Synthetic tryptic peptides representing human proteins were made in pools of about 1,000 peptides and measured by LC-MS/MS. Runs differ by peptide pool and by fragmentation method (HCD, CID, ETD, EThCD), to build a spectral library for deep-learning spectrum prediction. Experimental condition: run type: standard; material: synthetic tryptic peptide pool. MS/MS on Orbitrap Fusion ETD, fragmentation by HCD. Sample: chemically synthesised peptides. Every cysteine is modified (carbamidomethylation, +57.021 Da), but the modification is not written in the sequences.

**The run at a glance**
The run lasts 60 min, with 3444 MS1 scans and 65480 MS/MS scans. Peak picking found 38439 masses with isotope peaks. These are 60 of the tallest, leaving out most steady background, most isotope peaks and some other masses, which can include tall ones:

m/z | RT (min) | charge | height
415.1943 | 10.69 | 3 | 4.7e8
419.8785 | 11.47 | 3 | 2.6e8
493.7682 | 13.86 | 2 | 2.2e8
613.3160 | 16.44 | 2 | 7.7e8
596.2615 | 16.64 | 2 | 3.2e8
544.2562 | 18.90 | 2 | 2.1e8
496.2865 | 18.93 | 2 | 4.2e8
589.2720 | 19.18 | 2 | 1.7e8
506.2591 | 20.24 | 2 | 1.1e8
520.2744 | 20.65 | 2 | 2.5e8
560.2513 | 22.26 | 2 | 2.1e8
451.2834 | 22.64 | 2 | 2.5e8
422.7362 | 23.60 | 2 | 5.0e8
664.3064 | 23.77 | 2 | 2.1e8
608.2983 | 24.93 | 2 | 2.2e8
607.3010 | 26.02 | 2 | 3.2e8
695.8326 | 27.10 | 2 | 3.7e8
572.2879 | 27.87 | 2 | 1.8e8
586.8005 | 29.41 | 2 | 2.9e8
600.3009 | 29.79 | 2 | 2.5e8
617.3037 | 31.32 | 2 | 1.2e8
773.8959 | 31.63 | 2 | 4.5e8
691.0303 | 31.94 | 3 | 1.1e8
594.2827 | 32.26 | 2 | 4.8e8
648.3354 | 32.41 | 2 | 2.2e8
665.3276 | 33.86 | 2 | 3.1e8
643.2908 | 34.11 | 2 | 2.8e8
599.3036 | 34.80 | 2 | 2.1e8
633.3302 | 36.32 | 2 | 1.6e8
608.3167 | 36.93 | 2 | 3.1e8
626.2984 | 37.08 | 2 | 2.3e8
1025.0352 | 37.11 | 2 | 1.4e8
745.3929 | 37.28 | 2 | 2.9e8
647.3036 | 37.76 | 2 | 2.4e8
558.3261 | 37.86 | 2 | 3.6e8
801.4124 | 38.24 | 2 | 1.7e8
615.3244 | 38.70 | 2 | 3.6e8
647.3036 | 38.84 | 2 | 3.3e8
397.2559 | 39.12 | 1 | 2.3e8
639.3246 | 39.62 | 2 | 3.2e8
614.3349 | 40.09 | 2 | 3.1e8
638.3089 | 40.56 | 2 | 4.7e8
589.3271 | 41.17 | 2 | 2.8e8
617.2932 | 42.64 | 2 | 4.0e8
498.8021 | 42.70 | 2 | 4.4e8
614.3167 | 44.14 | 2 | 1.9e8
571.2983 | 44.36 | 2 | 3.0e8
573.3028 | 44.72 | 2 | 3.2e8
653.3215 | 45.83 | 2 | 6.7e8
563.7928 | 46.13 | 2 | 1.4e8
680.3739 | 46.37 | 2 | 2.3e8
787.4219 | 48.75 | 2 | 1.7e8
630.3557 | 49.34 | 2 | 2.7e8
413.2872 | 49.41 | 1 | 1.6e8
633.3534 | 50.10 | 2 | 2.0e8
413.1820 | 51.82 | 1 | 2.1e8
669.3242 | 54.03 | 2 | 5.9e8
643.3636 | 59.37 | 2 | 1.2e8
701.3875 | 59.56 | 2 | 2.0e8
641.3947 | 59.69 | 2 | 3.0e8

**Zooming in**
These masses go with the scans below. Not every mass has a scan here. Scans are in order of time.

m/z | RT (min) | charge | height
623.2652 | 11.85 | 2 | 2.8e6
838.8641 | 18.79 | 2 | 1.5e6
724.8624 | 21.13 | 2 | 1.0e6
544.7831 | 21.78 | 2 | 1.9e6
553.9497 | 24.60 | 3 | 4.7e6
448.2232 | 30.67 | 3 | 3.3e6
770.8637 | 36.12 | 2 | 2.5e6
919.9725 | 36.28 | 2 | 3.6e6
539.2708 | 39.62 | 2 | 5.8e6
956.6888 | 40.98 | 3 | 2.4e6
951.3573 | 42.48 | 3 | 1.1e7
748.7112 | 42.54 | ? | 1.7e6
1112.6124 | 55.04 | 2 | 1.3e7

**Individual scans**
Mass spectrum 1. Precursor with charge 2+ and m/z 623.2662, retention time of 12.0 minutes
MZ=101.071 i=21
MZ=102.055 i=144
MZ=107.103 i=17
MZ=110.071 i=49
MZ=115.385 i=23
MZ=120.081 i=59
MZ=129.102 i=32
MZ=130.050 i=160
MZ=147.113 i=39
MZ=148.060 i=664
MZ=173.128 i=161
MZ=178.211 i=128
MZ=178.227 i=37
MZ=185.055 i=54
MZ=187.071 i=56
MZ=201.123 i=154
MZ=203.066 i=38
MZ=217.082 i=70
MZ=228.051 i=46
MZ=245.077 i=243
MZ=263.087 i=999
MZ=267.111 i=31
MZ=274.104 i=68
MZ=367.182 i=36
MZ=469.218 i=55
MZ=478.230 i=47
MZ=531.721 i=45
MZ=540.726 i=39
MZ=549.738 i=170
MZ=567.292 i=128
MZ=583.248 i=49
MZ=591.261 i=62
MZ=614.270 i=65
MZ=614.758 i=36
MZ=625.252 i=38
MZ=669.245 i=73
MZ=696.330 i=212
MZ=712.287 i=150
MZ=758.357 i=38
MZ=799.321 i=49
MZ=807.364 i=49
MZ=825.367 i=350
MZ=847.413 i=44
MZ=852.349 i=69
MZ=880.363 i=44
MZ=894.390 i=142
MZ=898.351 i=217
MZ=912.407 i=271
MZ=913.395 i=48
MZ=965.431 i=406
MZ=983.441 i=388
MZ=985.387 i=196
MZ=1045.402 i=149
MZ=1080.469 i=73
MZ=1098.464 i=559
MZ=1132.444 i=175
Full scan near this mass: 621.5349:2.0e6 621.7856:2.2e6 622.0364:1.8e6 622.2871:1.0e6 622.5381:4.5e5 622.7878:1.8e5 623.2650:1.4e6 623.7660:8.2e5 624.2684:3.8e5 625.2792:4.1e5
Peak identities: {"148.060": "y1 +E", "263.087": "y2 +D", "1045.402": "y9", "1132.444": "y10 +S", "201.123": "b2 +LS", "567.292": "b5 +TQH", "696.330": "b6 +E", "825.367": "b7 +E", "912.407": "b8 +S", "983.441": "b9 +A", "1098.464": "b10 +D", "549.738": "b10^2", "130.050": "y1-H2O", "245.077": "y2-H2O", "807.364": "b7-H2O", "894.390": "b8-H2O", "965.431": "b9-H2O", "1080.469": "b10-H2O", "540.726": "b10-H2O^2", "173.128": "a2", "614.758": "precursor-NH3^2", "187.071": "internal AD", "217.082": "internal ES", "267.111": "internal HE", "274.104": "internal SAD", "101.071": "imm. Q", "102.055": "imm. E", "110.071": "imm. H", "913.395": "b8 iso1"}
Best hit: LSTQHEESADE [firm]

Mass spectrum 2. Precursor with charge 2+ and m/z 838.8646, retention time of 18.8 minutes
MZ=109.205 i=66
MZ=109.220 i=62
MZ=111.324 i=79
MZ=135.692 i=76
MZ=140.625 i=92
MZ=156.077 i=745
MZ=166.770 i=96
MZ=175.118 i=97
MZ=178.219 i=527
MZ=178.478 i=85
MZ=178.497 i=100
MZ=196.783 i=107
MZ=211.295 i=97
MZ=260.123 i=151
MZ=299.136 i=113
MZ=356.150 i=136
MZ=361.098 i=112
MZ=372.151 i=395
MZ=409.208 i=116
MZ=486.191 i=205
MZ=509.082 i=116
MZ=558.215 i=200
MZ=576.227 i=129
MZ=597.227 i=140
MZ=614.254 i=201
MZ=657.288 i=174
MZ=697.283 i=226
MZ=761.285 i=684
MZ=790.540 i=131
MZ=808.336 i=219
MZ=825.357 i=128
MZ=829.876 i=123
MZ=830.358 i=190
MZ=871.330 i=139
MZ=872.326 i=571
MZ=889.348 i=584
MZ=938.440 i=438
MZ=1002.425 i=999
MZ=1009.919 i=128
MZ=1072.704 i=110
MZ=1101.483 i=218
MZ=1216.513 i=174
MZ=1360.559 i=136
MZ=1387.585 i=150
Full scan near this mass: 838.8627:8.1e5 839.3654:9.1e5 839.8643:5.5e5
Peak identities: {"156.077": "y1 +H", "372.151": "y3 +SE", "486.191": "y4 +N", "614.254": "y5 +Q", "761.285": "y6 +M[+15.9949]", "889.348": "y7 +Q", "1002.425": "y8 +L", "1101.483": "y9 +V", "1216.513": "y10 +D", "1360.559": "y12 +GS", "260.123": "b3 +TGT", "576.227": "b7", "597.227": "y5-NH3", "697.283": "y6-CH4SO", "825.357": "y7-CH4SO", "871.330": "y7-H2O", "872.326": "y7-NH3", "938.440": "y8-CH4SO", "299.136": "b4-H2O", "356.150": "b5-H2O", "558.215": "b7-H2O", "657.288": "b8-H2O", "829.876": "precursor-H2O^2", "830.358": "precursor-NH3^2"}
Best hit: TGTGGSDVLQM[+15.9949]QNSEH [firm]

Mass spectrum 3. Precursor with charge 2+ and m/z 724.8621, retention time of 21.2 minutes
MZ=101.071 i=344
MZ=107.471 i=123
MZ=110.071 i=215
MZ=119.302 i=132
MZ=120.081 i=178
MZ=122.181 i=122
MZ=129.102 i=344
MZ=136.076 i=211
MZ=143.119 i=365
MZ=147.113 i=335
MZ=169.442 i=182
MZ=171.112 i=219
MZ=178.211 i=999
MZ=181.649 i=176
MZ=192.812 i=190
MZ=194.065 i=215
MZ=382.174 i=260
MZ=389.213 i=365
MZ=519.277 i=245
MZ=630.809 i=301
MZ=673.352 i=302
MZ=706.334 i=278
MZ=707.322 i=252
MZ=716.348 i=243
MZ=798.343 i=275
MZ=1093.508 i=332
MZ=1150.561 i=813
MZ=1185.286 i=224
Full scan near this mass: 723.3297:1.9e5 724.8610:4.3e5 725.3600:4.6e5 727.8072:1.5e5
Peak identities: {"147.113": "y1 +K", "389.213": "y3 +NQ", "673.352": "y6 +GNI", "1093.508": "y9 +YQE", "1150.561": "y10 +G", "171.112": "b2 +GL", "519.277": "b5 +QGY", "129.102": "y1-H2O", "630.809": "y11-H2O^2", "143.119": "a2", "716.348": "precursor-NH3^2", "101.071": "imm. Q", "136.076": "imm. Y"}
Best hit: GLQGYQEGNINQK [firm]

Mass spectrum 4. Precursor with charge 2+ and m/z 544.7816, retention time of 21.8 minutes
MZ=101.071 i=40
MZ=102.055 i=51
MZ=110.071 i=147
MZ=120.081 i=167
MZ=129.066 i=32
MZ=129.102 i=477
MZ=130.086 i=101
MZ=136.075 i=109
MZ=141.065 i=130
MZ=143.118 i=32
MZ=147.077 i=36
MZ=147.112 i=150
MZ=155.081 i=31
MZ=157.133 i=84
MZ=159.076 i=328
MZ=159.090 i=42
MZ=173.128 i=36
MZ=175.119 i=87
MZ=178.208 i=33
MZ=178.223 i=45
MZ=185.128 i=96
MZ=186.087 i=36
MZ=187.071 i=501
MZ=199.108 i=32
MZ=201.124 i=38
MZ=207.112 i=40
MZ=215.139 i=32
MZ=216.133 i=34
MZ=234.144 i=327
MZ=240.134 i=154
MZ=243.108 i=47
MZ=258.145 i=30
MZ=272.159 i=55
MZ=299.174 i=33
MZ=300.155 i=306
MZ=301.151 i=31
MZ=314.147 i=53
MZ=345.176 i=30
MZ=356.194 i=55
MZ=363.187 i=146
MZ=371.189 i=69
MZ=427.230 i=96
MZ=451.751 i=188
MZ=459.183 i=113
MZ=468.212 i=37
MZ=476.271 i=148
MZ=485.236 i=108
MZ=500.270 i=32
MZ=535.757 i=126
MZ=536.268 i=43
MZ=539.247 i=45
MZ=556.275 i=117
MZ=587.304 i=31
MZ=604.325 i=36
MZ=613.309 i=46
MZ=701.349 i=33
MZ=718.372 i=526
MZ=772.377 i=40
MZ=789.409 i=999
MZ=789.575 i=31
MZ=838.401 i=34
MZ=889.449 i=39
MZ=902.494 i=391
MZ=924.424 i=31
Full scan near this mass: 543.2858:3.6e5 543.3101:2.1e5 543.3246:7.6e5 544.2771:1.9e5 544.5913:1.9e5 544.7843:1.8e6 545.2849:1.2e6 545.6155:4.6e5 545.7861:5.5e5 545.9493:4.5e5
Peak identities: {"234.144": "y2 +KS", "363.187": "y3 +E", "476.271": "y4 +L", "604.325": "y5 +Q", "718.372": "y6 +N", "789.409": "y7 +A", "902.494": "y8 +I", "451.751": "y8^2", "187.071": "b2 +GE", "300.155": "b3 +I", "371.189": "b4 +A", "485.236": "b5 +N", "216.133": "y2-H2O", "345.176": "y3-H2O", "587.304": "y5-NH3", "701.349": "y6-NH3", "772.377": "y7-NH3", "468.212": "b5-NH3", "838.401": "b8-NH3", "159.076": "a2", "272.159": "a3", "536.268": "precursor-NH3^2", "157.133": "internal IA-CO", "185.128": "internal IA", "186.087": "internal AN", "240.134": "internal EK-H2O", "243.108": "internal NQ", "258.145": "internal EK", "299.174": "internal IAN", "314.147": "internal ANQ", "356.194": "internal NQL", "427.230": "internal IANQ", "101.071": "imm. Q", "102.055": "imm. E"}
Best hit: GEIANQLEKS [firm]

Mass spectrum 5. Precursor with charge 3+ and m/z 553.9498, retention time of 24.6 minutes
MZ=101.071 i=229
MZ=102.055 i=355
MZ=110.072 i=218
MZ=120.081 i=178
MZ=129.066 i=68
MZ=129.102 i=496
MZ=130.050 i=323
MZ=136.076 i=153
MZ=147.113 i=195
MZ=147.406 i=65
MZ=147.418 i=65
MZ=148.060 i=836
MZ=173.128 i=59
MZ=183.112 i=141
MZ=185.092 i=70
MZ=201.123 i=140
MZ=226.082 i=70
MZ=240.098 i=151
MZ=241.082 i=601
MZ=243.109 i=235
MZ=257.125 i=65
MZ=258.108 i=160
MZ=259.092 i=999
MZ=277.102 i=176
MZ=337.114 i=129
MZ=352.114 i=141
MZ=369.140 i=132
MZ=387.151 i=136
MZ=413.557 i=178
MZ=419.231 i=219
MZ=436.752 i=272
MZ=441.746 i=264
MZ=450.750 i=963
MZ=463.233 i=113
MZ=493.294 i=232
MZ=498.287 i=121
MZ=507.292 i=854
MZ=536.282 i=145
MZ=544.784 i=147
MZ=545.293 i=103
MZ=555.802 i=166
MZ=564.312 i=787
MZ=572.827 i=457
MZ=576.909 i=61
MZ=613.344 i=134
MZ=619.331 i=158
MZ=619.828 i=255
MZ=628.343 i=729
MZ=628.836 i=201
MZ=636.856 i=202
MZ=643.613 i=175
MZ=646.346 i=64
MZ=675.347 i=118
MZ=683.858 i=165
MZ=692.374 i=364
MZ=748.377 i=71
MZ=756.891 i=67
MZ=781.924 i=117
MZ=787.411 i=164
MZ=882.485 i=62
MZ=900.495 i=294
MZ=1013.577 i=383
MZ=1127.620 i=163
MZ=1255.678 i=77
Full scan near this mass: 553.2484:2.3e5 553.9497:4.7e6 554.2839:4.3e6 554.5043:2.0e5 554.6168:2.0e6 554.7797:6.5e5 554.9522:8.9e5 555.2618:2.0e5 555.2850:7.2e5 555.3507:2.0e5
Peak identities: {"148.060": "y1 +E", "277.102": "y2 +E", "613.344": "b5", "787.411": "b7 +SS", "900.495": "b8 +L", "450.750": "b8^2", "1013.577": "b9 +L", "507.292": "b9^2", "1127.620": "b10 +N", "564.312": "b10^2", "1255.678": "b11 +Q", "628.343": "b11^2", "692.374": "b12^2 +Q", "756.891": "b13^2 +E", "130.050": "y1-H2O", "259.092": "y2-H2O", "387.151": "y3-H2O", "882.485": "b8-H2O", "441.746": "b8-H2O^2", "498.287": "b9-H2O^2", "555.802": "b10-NH3^2", "619.331": "b11-H2O^2", "619.828": "b11-NH3^2", "683.858": "b12-NH3^2", "748.377": "b13-NH3^2", "173.128": "internal SL-CO", "183.112": "internal SL-H2O", "201.123": "internal SL", "240.098": "internal QE-H2O", "243.109": "internal NQ", "257.125": "internal QQ", "258.108": "internal QE", "101.071": "imm. Q", "102.055": "imm. E", "110.072": "imm. H", "120.081": "imm. F", "628.836": "b11^2 iso1"}
Best hit: KVFTHSSLLNQQEE [firm]

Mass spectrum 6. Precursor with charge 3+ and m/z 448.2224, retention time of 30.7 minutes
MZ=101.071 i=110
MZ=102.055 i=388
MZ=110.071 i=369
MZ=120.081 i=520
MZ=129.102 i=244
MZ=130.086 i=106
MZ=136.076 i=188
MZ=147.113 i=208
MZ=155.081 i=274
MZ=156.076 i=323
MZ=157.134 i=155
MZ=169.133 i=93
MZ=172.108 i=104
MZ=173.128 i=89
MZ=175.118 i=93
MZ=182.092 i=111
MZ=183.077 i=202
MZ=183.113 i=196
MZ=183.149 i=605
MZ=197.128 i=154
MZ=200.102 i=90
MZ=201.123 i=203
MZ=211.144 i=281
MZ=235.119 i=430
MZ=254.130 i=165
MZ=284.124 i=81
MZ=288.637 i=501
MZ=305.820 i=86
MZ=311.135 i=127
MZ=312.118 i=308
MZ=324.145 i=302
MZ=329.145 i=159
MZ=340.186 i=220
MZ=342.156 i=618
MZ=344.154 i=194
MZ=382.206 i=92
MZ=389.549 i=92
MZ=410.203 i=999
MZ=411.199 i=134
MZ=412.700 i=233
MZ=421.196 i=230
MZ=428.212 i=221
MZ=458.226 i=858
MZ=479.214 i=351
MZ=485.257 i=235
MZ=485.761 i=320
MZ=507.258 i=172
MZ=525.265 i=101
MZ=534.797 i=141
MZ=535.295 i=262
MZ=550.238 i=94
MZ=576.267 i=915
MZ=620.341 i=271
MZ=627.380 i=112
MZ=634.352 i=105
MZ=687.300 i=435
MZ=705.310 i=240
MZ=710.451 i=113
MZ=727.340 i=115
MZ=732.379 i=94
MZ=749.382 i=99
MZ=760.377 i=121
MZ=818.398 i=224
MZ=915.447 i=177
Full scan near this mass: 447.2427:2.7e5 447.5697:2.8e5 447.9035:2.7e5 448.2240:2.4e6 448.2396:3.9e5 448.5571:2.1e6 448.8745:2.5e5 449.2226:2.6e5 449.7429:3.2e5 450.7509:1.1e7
Peak identities: {"156.076": "y1 +H", "342.156": "y2 +W", "479.214": "y3 +H", "576.267": "y4 +P", "288.637": "y4^2", "705.310": "y5 +E", "818.398": "y6 +I", "915.447": "y7 +P", "458.226": "y7^2", "200.102": "b2 +QA", "329.145": "b3 +E", "428.212": "b4 +V", "525.265": "b5 +P", "324.145": "y2-H2O", "687.300": "y5-H2O", "344.154": "y5-H2O^2", "182.092": "b2-H2O", "183.077": "b2-NH3", "311.135": "b3-H2O", "312.118": "b3-NH3", "410.203": "b4-H2O", "507.258": "b5-H2O", "620.341": "b6-H2O", "749.382": "b7-H2O", "101.071": "a1", "172.108": "a2", "169.133": "internal VP-CO", "183.149": "internal PI-CO", "197.128": "internal VP", "211.144": "internal PI", "235.119": "internal PH", "340.186": "internal PIE", "421.196": "internal PHW", "550.238": "internal EPHW", "760.377": "internal PIEPHW", "102.055": "imm. E", "110.071": "imm. H", "411.199": "b4-H2O iso1"}
Best hit: QAEVPIEPHWH [firm]

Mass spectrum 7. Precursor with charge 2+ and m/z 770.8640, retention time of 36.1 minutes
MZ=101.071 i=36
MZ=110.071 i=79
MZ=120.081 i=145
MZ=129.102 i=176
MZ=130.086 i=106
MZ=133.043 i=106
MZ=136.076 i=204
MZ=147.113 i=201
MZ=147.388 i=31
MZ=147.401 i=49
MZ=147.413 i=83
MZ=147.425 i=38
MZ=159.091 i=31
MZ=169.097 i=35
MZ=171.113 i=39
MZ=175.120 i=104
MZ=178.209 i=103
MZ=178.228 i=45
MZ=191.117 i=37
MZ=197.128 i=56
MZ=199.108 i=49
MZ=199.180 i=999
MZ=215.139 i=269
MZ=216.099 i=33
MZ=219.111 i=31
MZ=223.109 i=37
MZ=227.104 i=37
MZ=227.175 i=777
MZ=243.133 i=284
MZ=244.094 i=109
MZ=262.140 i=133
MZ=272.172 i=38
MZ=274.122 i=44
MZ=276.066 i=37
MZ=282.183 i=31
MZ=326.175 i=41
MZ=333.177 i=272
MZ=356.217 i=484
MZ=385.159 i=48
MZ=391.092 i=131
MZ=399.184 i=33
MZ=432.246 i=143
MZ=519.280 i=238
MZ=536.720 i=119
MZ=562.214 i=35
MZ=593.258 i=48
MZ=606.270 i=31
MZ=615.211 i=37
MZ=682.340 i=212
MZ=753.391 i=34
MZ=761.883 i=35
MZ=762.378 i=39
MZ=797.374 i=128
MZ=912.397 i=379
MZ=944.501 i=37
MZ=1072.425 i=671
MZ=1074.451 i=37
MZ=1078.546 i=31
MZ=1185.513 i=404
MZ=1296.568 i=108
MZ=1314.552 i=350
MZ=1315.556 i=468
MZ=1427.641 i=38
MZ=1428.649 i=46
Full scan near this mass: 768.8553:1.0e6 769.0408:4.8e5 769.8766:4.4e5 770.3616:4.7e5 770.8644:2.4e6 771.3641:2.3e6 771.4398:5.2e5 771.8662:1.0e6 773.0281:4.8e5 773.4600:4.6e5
Peak identities: {"147.113": "y1 +K", "262.140": "y2 +D", "333.177": "y3 +A", "432.246": "y4 +V", "519.280": "y5 +S", "682.340": "y6 +Y", "797.374": "y7 +D", "399.184": "y7^2", "912.397": "y8 +D", "1072.425": "y9 +C", "536.720": "y9^2", "1185.513": "y10 +L", "593.258": "y10^2", "1314.552": "y11 +E", "1427.641": "y12 +L", "227.175": "b2 +IL", "356.217": "b3 +E", "129.102": "y1-H2O", "130.086": "y1-NH3", "199.180": "a2", "171.113": "internal VA", "215.139": "internal LE-CO", "243.133": "internal LE", "274.122": "internal LC", "276.066": "internal CD", "391.092": "internal CDD", "133.043": "imm. C(cam)", "136.076": "imm. Y", "1315.556": "y11 iso1", "1428.649": "y12 iso1"}
Best hit: ILELCDDYSVADK [firm]

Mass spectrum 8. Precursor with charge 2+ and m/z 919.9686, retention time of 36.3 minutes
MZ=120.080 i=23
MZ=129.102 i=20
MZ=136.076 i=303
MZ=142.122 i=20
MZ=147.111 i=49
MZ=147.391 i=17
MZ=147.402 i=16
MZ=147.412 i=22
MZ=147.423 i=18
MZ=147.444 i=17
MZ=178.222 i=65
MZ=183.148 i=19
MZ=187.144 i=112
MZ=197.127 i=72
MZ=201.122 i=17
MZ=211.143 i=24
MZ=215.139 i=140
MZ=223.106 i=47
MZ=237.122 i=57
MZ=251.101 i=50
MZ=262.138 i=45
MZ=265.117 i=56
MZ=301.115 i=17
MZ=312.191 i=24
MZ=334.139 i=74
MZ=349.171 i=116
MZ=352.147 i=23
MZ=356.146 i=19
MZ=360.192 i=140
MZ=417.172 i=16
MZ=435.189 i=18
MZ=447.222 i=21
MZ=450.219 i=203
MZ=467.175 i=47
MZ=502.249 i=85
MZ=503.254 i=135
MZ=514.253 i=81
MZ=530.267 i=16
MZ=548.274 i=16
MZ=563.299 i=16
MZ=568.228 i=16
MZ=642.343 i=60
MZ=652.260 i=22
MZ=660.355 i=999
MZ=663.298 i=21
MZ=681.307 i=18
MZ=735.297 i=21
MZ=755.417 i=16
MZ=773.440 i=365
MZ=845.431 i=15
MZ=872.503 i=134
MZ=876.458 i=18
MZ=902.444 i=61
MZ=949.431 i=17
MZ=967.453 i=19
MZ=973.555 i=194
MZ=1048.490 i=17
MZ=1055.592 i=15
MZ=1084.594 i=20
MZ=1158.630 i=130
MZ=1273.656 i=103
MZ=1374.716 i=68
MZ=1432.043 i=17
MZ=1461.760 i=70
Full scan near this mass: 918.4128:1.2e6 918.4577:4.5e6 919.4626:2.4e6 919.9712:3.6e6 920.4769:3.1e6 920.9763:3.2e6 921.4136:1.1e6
Peak identities: {"147.111": "y1 +K", "262.138": "y2 +D", "349.171": "y3 +S", "450.219": "y4 +T", "563.299": "y5 +L", "660.355": "y6 +P", "773.440": "y7 +L", "872.503": "y8 +V", "973.555": "y9 +T", "1158.630": "y11 +GQ", "1273.656": "y12 +D", "1374.716": "y13 +T", "1461.760": "y14 +S", "215.139": "b2 +IT", "681.307": "b6", "967.453": "b9 +GQT", "129.102": "y1-H2O", "642.343": "y6-H2O", "755.417": "y7-H2O", "1084.594": "y10-NH3", "197.127": "b2-H2O", "360.192": "b3-H2O", "447.222": "b4-H2O", "548.274": "b5-H2O", "663.298": "b6-H2O", "949.431": "b9-H2O", "1048.490": "b10-H2O", "187.144": "a2", "183.148": "internal LP-CO", "201.122": "internal TV", "211.143": "internal LP", "223.106": "internal YS-CO", "237.122": "internal TY-CO", "251.101": "internal YS", "265.117": "internal TY", "301.115": "internal DGQ", "312.191": "internal PLT", "334.139": "internal TYS-H2O", "352.147": "internal TYS", "467.175": "internal YSTD", "514.253": "internal PLTSD", "136.076": "imm. Y"}
Best hit: ITYSTDGQTVLPLTSDK [good]

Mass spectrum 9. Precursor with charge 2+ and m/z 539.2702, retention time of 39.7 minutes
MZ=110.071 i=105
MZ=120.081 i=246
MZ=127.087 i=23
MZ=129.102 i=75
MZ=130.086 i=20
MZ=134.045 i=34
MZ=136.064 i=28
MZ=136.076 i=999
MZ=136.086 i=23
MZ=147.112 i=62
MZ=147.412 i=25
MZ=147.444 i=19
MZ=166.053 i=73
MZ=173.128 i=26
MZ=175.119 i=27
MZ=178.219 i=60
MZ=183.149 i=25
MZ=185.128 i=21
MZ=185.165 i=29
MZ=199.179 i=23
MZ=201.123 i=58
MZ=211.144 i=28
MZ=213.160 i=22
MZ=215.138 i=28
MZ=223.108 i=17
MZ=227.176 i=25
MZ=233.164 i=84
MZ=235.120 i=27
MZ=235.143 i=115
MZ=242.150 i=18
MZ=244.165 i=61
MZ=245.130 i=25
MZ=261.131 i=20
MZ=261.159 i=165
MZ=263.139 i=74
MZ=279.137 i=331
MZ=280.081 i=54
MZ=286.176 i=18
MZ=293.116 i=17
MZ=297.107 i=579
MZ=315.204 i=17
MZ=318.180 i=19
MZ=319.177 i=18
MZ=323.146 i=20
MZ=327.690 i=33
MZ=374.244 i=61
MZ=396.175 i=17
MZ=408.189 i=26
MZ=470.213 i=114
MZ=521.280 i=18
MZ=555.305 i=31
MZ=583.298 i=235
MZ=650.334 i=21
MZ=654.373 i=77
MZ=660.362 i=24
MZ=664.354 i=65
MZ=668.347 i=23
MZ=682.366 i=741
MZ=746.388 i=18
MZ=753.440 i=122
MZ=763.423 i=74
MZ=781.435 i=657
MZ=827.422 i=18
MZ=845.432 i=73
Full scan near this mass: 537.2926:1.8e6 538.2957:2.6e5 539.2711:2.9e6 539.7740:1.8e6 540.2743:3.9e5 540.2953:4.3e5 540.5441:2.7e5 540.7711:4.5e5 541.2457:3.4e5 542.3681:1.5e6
Peak identities: {"134.045": "y1 +D", "297.107": "y2 +Y", "396.175": "y3 +V", "323.146": "b4", "470.213": "b5 +F", "583.298": "b6 +L", "682.366": "b7 +V", "781.435": "b8 +V", "664.354": "b7-H2O", "763.423": "b8-H2O", "555.305": "a6", "654.373": "a7", "753.440": "a8", "185.165": "internal LV-CO", "213.160": "internal LV", "233.164": "internal FL-CO", "235.143": "internal VY-CO", "261.159": "internal FL", "263.139": "internal VY", "318.180": "internal GFL", "110.071": "imm. H", "120.081": "imm. F", "136.076": "imm. Y"}
Best hit: GAHGFLVVYD [firm]

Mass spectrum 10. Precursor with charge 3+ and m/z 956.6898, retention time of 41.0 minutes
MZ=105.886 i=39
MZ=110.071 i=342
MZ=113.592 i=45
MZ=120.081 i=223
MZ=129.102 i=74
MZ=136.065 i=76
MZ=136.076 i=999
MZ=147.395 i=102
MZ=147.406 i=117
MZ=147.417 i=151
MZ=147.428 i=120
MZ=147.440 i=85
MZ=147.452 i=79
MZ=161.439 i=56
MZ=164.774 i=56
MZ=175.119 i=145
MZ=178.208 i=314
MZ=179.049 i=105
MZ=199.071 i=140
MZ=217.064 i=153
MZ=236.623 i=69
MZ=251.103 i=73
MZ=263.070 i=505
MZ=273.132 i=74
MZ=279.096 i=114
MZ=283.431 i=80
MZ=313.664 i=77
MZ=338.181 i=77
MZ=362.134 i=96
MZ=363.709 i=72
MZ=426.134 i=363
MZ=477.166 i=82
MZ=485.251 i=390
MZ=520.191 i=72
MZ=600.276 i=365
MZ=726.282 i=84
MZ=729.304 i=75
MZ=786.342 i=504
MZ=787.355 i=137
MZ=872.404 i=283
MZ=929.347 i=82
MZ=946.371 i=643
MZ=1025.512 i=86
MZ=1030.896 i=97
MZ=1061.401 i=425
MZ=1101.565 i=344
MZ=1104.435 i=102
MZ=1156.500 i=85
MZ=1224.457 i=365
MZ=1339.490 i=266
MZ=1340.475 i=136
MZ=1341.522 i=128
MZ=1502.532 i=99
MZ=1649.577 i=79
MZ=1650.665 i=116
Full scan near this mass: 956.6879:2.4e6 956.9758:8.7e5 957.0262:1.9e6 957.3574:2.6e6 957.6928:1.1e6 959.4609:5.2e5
Peak identities: {"175.119": "y1 +R", "338.181": "y2 +Y", "485.251": "y3 +F", "600.276": "y4 +D", "786.342": "y6 +GE", "946.371": "y7 +C", "1061.401": "y8 +D", "1224.457": "y9 +Y", "1339.490": "y10 +D", "1502.532": "y11 +Y", "263.070": "b2 +M[+15.9949]D", "426.134": "b3 +Y", "929.347": "y7-NH3", "1030.896": "y15-NH3^2", "199.071": "b2-CH4SO", "362.134": "b3-CH4SO", "477.166": "b4-CH4SO", "251.103": "internal SY", "279.096": "internal DY", "110.071": "imm. H", "120.081": "imm. F", "136.076": "imm. Y", "787.355": "y6 iso1", "1340.475": "y10 iso1"}
Best hit: M[+15.9949]DYDSYQHYFYDYDCGEDFYR [firm]

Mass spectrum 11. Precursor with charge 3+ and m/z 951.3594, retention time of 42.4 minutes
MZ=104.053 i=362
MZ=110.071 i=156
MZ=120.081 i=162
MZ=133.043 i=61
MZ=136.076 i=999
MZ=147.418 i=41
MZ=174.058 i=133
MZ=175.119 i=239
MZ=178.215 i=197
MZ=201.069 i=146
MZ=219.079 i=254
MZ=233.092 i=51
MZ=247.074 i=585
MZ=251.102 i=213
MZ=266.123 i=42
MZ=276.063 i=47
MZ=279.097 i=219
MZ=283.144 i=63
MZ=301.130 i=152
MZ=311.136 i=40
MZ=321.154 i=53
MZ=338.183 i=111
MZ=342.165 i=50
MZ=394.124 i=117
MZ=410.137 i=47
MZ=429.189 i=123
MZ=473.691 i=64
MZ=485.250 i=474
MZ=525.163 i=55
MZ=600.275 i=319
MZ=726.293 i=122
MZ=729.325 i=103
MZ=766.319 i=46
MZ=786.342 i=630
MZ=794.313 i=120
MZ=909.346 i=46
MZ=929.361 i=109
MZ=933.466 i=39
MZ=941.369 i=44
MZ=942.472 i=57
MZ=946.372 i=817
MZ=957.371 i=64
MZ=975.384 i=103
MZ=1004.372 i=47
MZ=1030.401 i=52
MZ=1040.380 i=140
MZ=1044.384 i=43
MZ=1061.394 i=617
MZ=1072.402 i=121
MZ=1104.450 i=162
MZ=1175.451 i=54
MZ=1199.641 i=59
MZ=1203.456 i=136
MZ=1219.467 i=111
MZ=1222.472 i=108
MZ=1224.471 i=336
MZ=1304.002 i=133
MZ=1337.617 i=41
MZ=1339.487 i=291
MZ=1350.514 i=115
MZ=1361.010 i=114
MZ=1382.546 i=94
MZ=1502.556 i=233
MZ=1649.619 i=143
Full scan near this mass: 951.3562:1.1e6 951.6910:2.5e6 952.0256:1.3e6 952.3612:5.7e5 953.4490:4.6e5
Relative to scan 10, the neutral mass is about 15.99 Da lighter. Recurring here: that scan's y3, y4, y6, y7, y8, y9, y10 and y11. Shifted by that mass: that scan's b2 to 247.074, b3 to 410.137.
Peak identities: {"175.119": "y1 +R", "338.183": "y2 +Y", "485.250": "y3 +F", "600.275": "y4 +D", "729.325": "y5 +E", "786.342": "y6 +G", "946.372": "y7 +C", "473.691": "y7^2", "1061.394": "y8 +D", "1224.471": "y9 +Y", "1339.487": "y10 +D", "1502.556": "y11 +Y", "1649.619": "y12 +F", "975.384": "y14^2 +HY", "1361.010": "y20^2", "247.074": "b2 +MD", "410.137": "b3 +Y", "525.163": "b4 +D", "1040.380": "b8", "1203.456": "b9 +Y", "1350.514": "b10 +F", "321.154": "y2-NH3", "1044.384": "y8-NH3", "1030.401": "y15-H2O^2", "219.079": "a2", "1175.451": "a9", "233.092": "internal SY-H2O", "251.102": "internal SY", "266.123": "internal QH", "276.063": "internal DC", "279.097": "internal DY", "283.144": "internal YF-CO", "301.130": "internal HY", "311.136": "internal YF", "394.124": "internal DYD", "429.189": "internal YQH", "104.053": "imm. M", "110.071": "imm. H", "120.081": "imm. F", "133.043": "imm. C(cam)", "136.076": "imm. Y"}
Best hit: MDYDSYQHYFYDYDCGEDFYR [firm]

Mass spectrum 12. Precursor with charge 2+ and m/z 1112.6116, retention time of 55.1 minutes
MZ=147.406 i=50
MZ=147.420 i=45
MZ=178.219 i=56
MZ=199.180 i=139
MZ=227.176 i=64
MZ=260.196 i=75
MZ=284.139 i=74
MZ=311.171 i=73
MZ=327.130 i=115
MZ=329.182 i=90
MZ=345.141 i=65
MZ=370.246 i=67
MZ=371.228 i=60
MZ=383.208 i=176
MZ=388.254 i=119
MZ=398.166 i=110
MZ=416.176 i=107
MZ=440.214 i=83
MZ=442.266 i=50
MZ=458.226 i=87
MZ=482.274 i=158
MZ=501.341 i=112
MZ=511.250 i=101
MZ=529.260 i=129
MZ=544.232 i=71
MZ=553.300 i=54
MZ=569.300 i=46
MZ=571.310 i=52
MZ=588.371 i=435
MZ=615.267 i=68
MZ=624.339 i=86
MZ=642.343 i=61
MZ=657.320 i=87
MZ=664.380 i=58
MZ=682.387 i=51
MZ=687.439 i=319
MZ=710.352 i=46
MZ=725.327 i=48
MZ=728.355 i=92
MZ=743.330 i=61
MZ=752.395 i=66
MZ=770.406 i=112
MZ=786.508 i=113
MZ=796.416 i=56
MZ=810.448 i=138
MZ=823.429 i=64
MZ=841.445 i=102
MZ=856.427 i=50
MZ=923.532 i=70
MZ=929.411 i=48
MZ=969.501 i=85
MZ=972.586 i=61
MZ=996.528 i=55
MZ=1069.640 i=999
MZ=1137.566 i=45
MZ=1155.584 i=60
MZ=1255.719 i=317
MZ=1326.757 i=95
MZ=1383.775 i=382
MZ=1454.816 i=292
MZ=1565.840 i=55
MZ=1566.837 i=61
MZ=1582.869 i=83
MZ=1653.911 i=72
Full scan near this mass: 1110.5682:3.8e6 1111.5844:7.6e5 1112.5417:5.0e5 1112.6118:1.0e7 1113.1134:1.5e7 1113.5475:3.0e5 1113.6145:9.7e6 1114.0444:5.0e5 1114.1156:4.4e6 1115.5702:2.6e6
Peak identities: {"260.196": "y2 +IK", "388.254": "y3 +Q", "501.341": "y4 +L", "588.371": "y5 +S", "687.439": "y6 +V", "786.508": "y7 +V", "972.586": "y8 +W", "1069.640": "y9 +P", "1255.719": "y10 +W", "1326.757": "y11 +A", "1383.775": "y12 +G", "1454.816": "y13 +A", "1582.869": "y14 +Q", "1653.911": "y15 +A", "227.176": "b2 +II", "442.266": "b5 +GGT", "571.310": "b6 +E", "642.343": "b7 +A", "770.406": "b8 +Q", "841.445": "b9 +A", "969.501": "b11 +GA", "1155.584": "b12 +W", "370.246": "y3-H2O", "371.228": "y3-NH3", "1565.840": "y14-NH3", "553.300": "b6-H2O", "624.339": "b7-H2O", "752.395": "b8-H2O", "823.429": "b9-H2O", "1137.566": "b12-H2O", "199.180": "a2", "284.139": "internal WP", "311.171": "internal SLQ-H2O", "329.182": "internal SLQ", "345.141": "internal GGTE", "383.208": "internal PWV", "482.274": "internal PWVV", "569.300": "internal PWVVS", "682.387": "internal PWVVSL", "1566.837": "y14-NH3 iso1"}
Best hit: IIGGTEAQAGAWPWVVSLQIK [firm]

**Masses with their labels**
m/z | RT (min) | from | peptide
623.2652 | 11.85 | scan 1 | LSTQHEESADE
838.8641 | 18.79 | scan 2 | TGTGGSDVLQM[+15.9949]QNSEH
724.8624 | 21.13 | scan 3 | GLQGYQEGNINQK
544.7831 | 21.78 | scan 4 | GEIANQLEKS
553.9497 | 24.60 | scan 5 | KVFTHSSLLNQQEE
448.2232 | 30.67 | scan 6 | QAEVPIEPHWH
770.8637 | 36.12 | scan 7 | ILELCDDYSVADK
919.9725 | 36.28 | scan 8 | ITYSTDGQTVLPLTSDK
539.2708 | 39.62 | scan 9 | GAHGFLVVYD
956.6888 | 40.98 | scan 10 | M[+15.9949]DYDSYQHYFYDYDCGEDFYR
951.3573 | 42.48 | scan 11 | MDYDSYQHYFYDYDCGEDFYR
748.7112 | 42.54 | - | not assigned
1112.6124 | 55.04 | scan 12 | IIGGTEAQAGAWPWVVSLQIK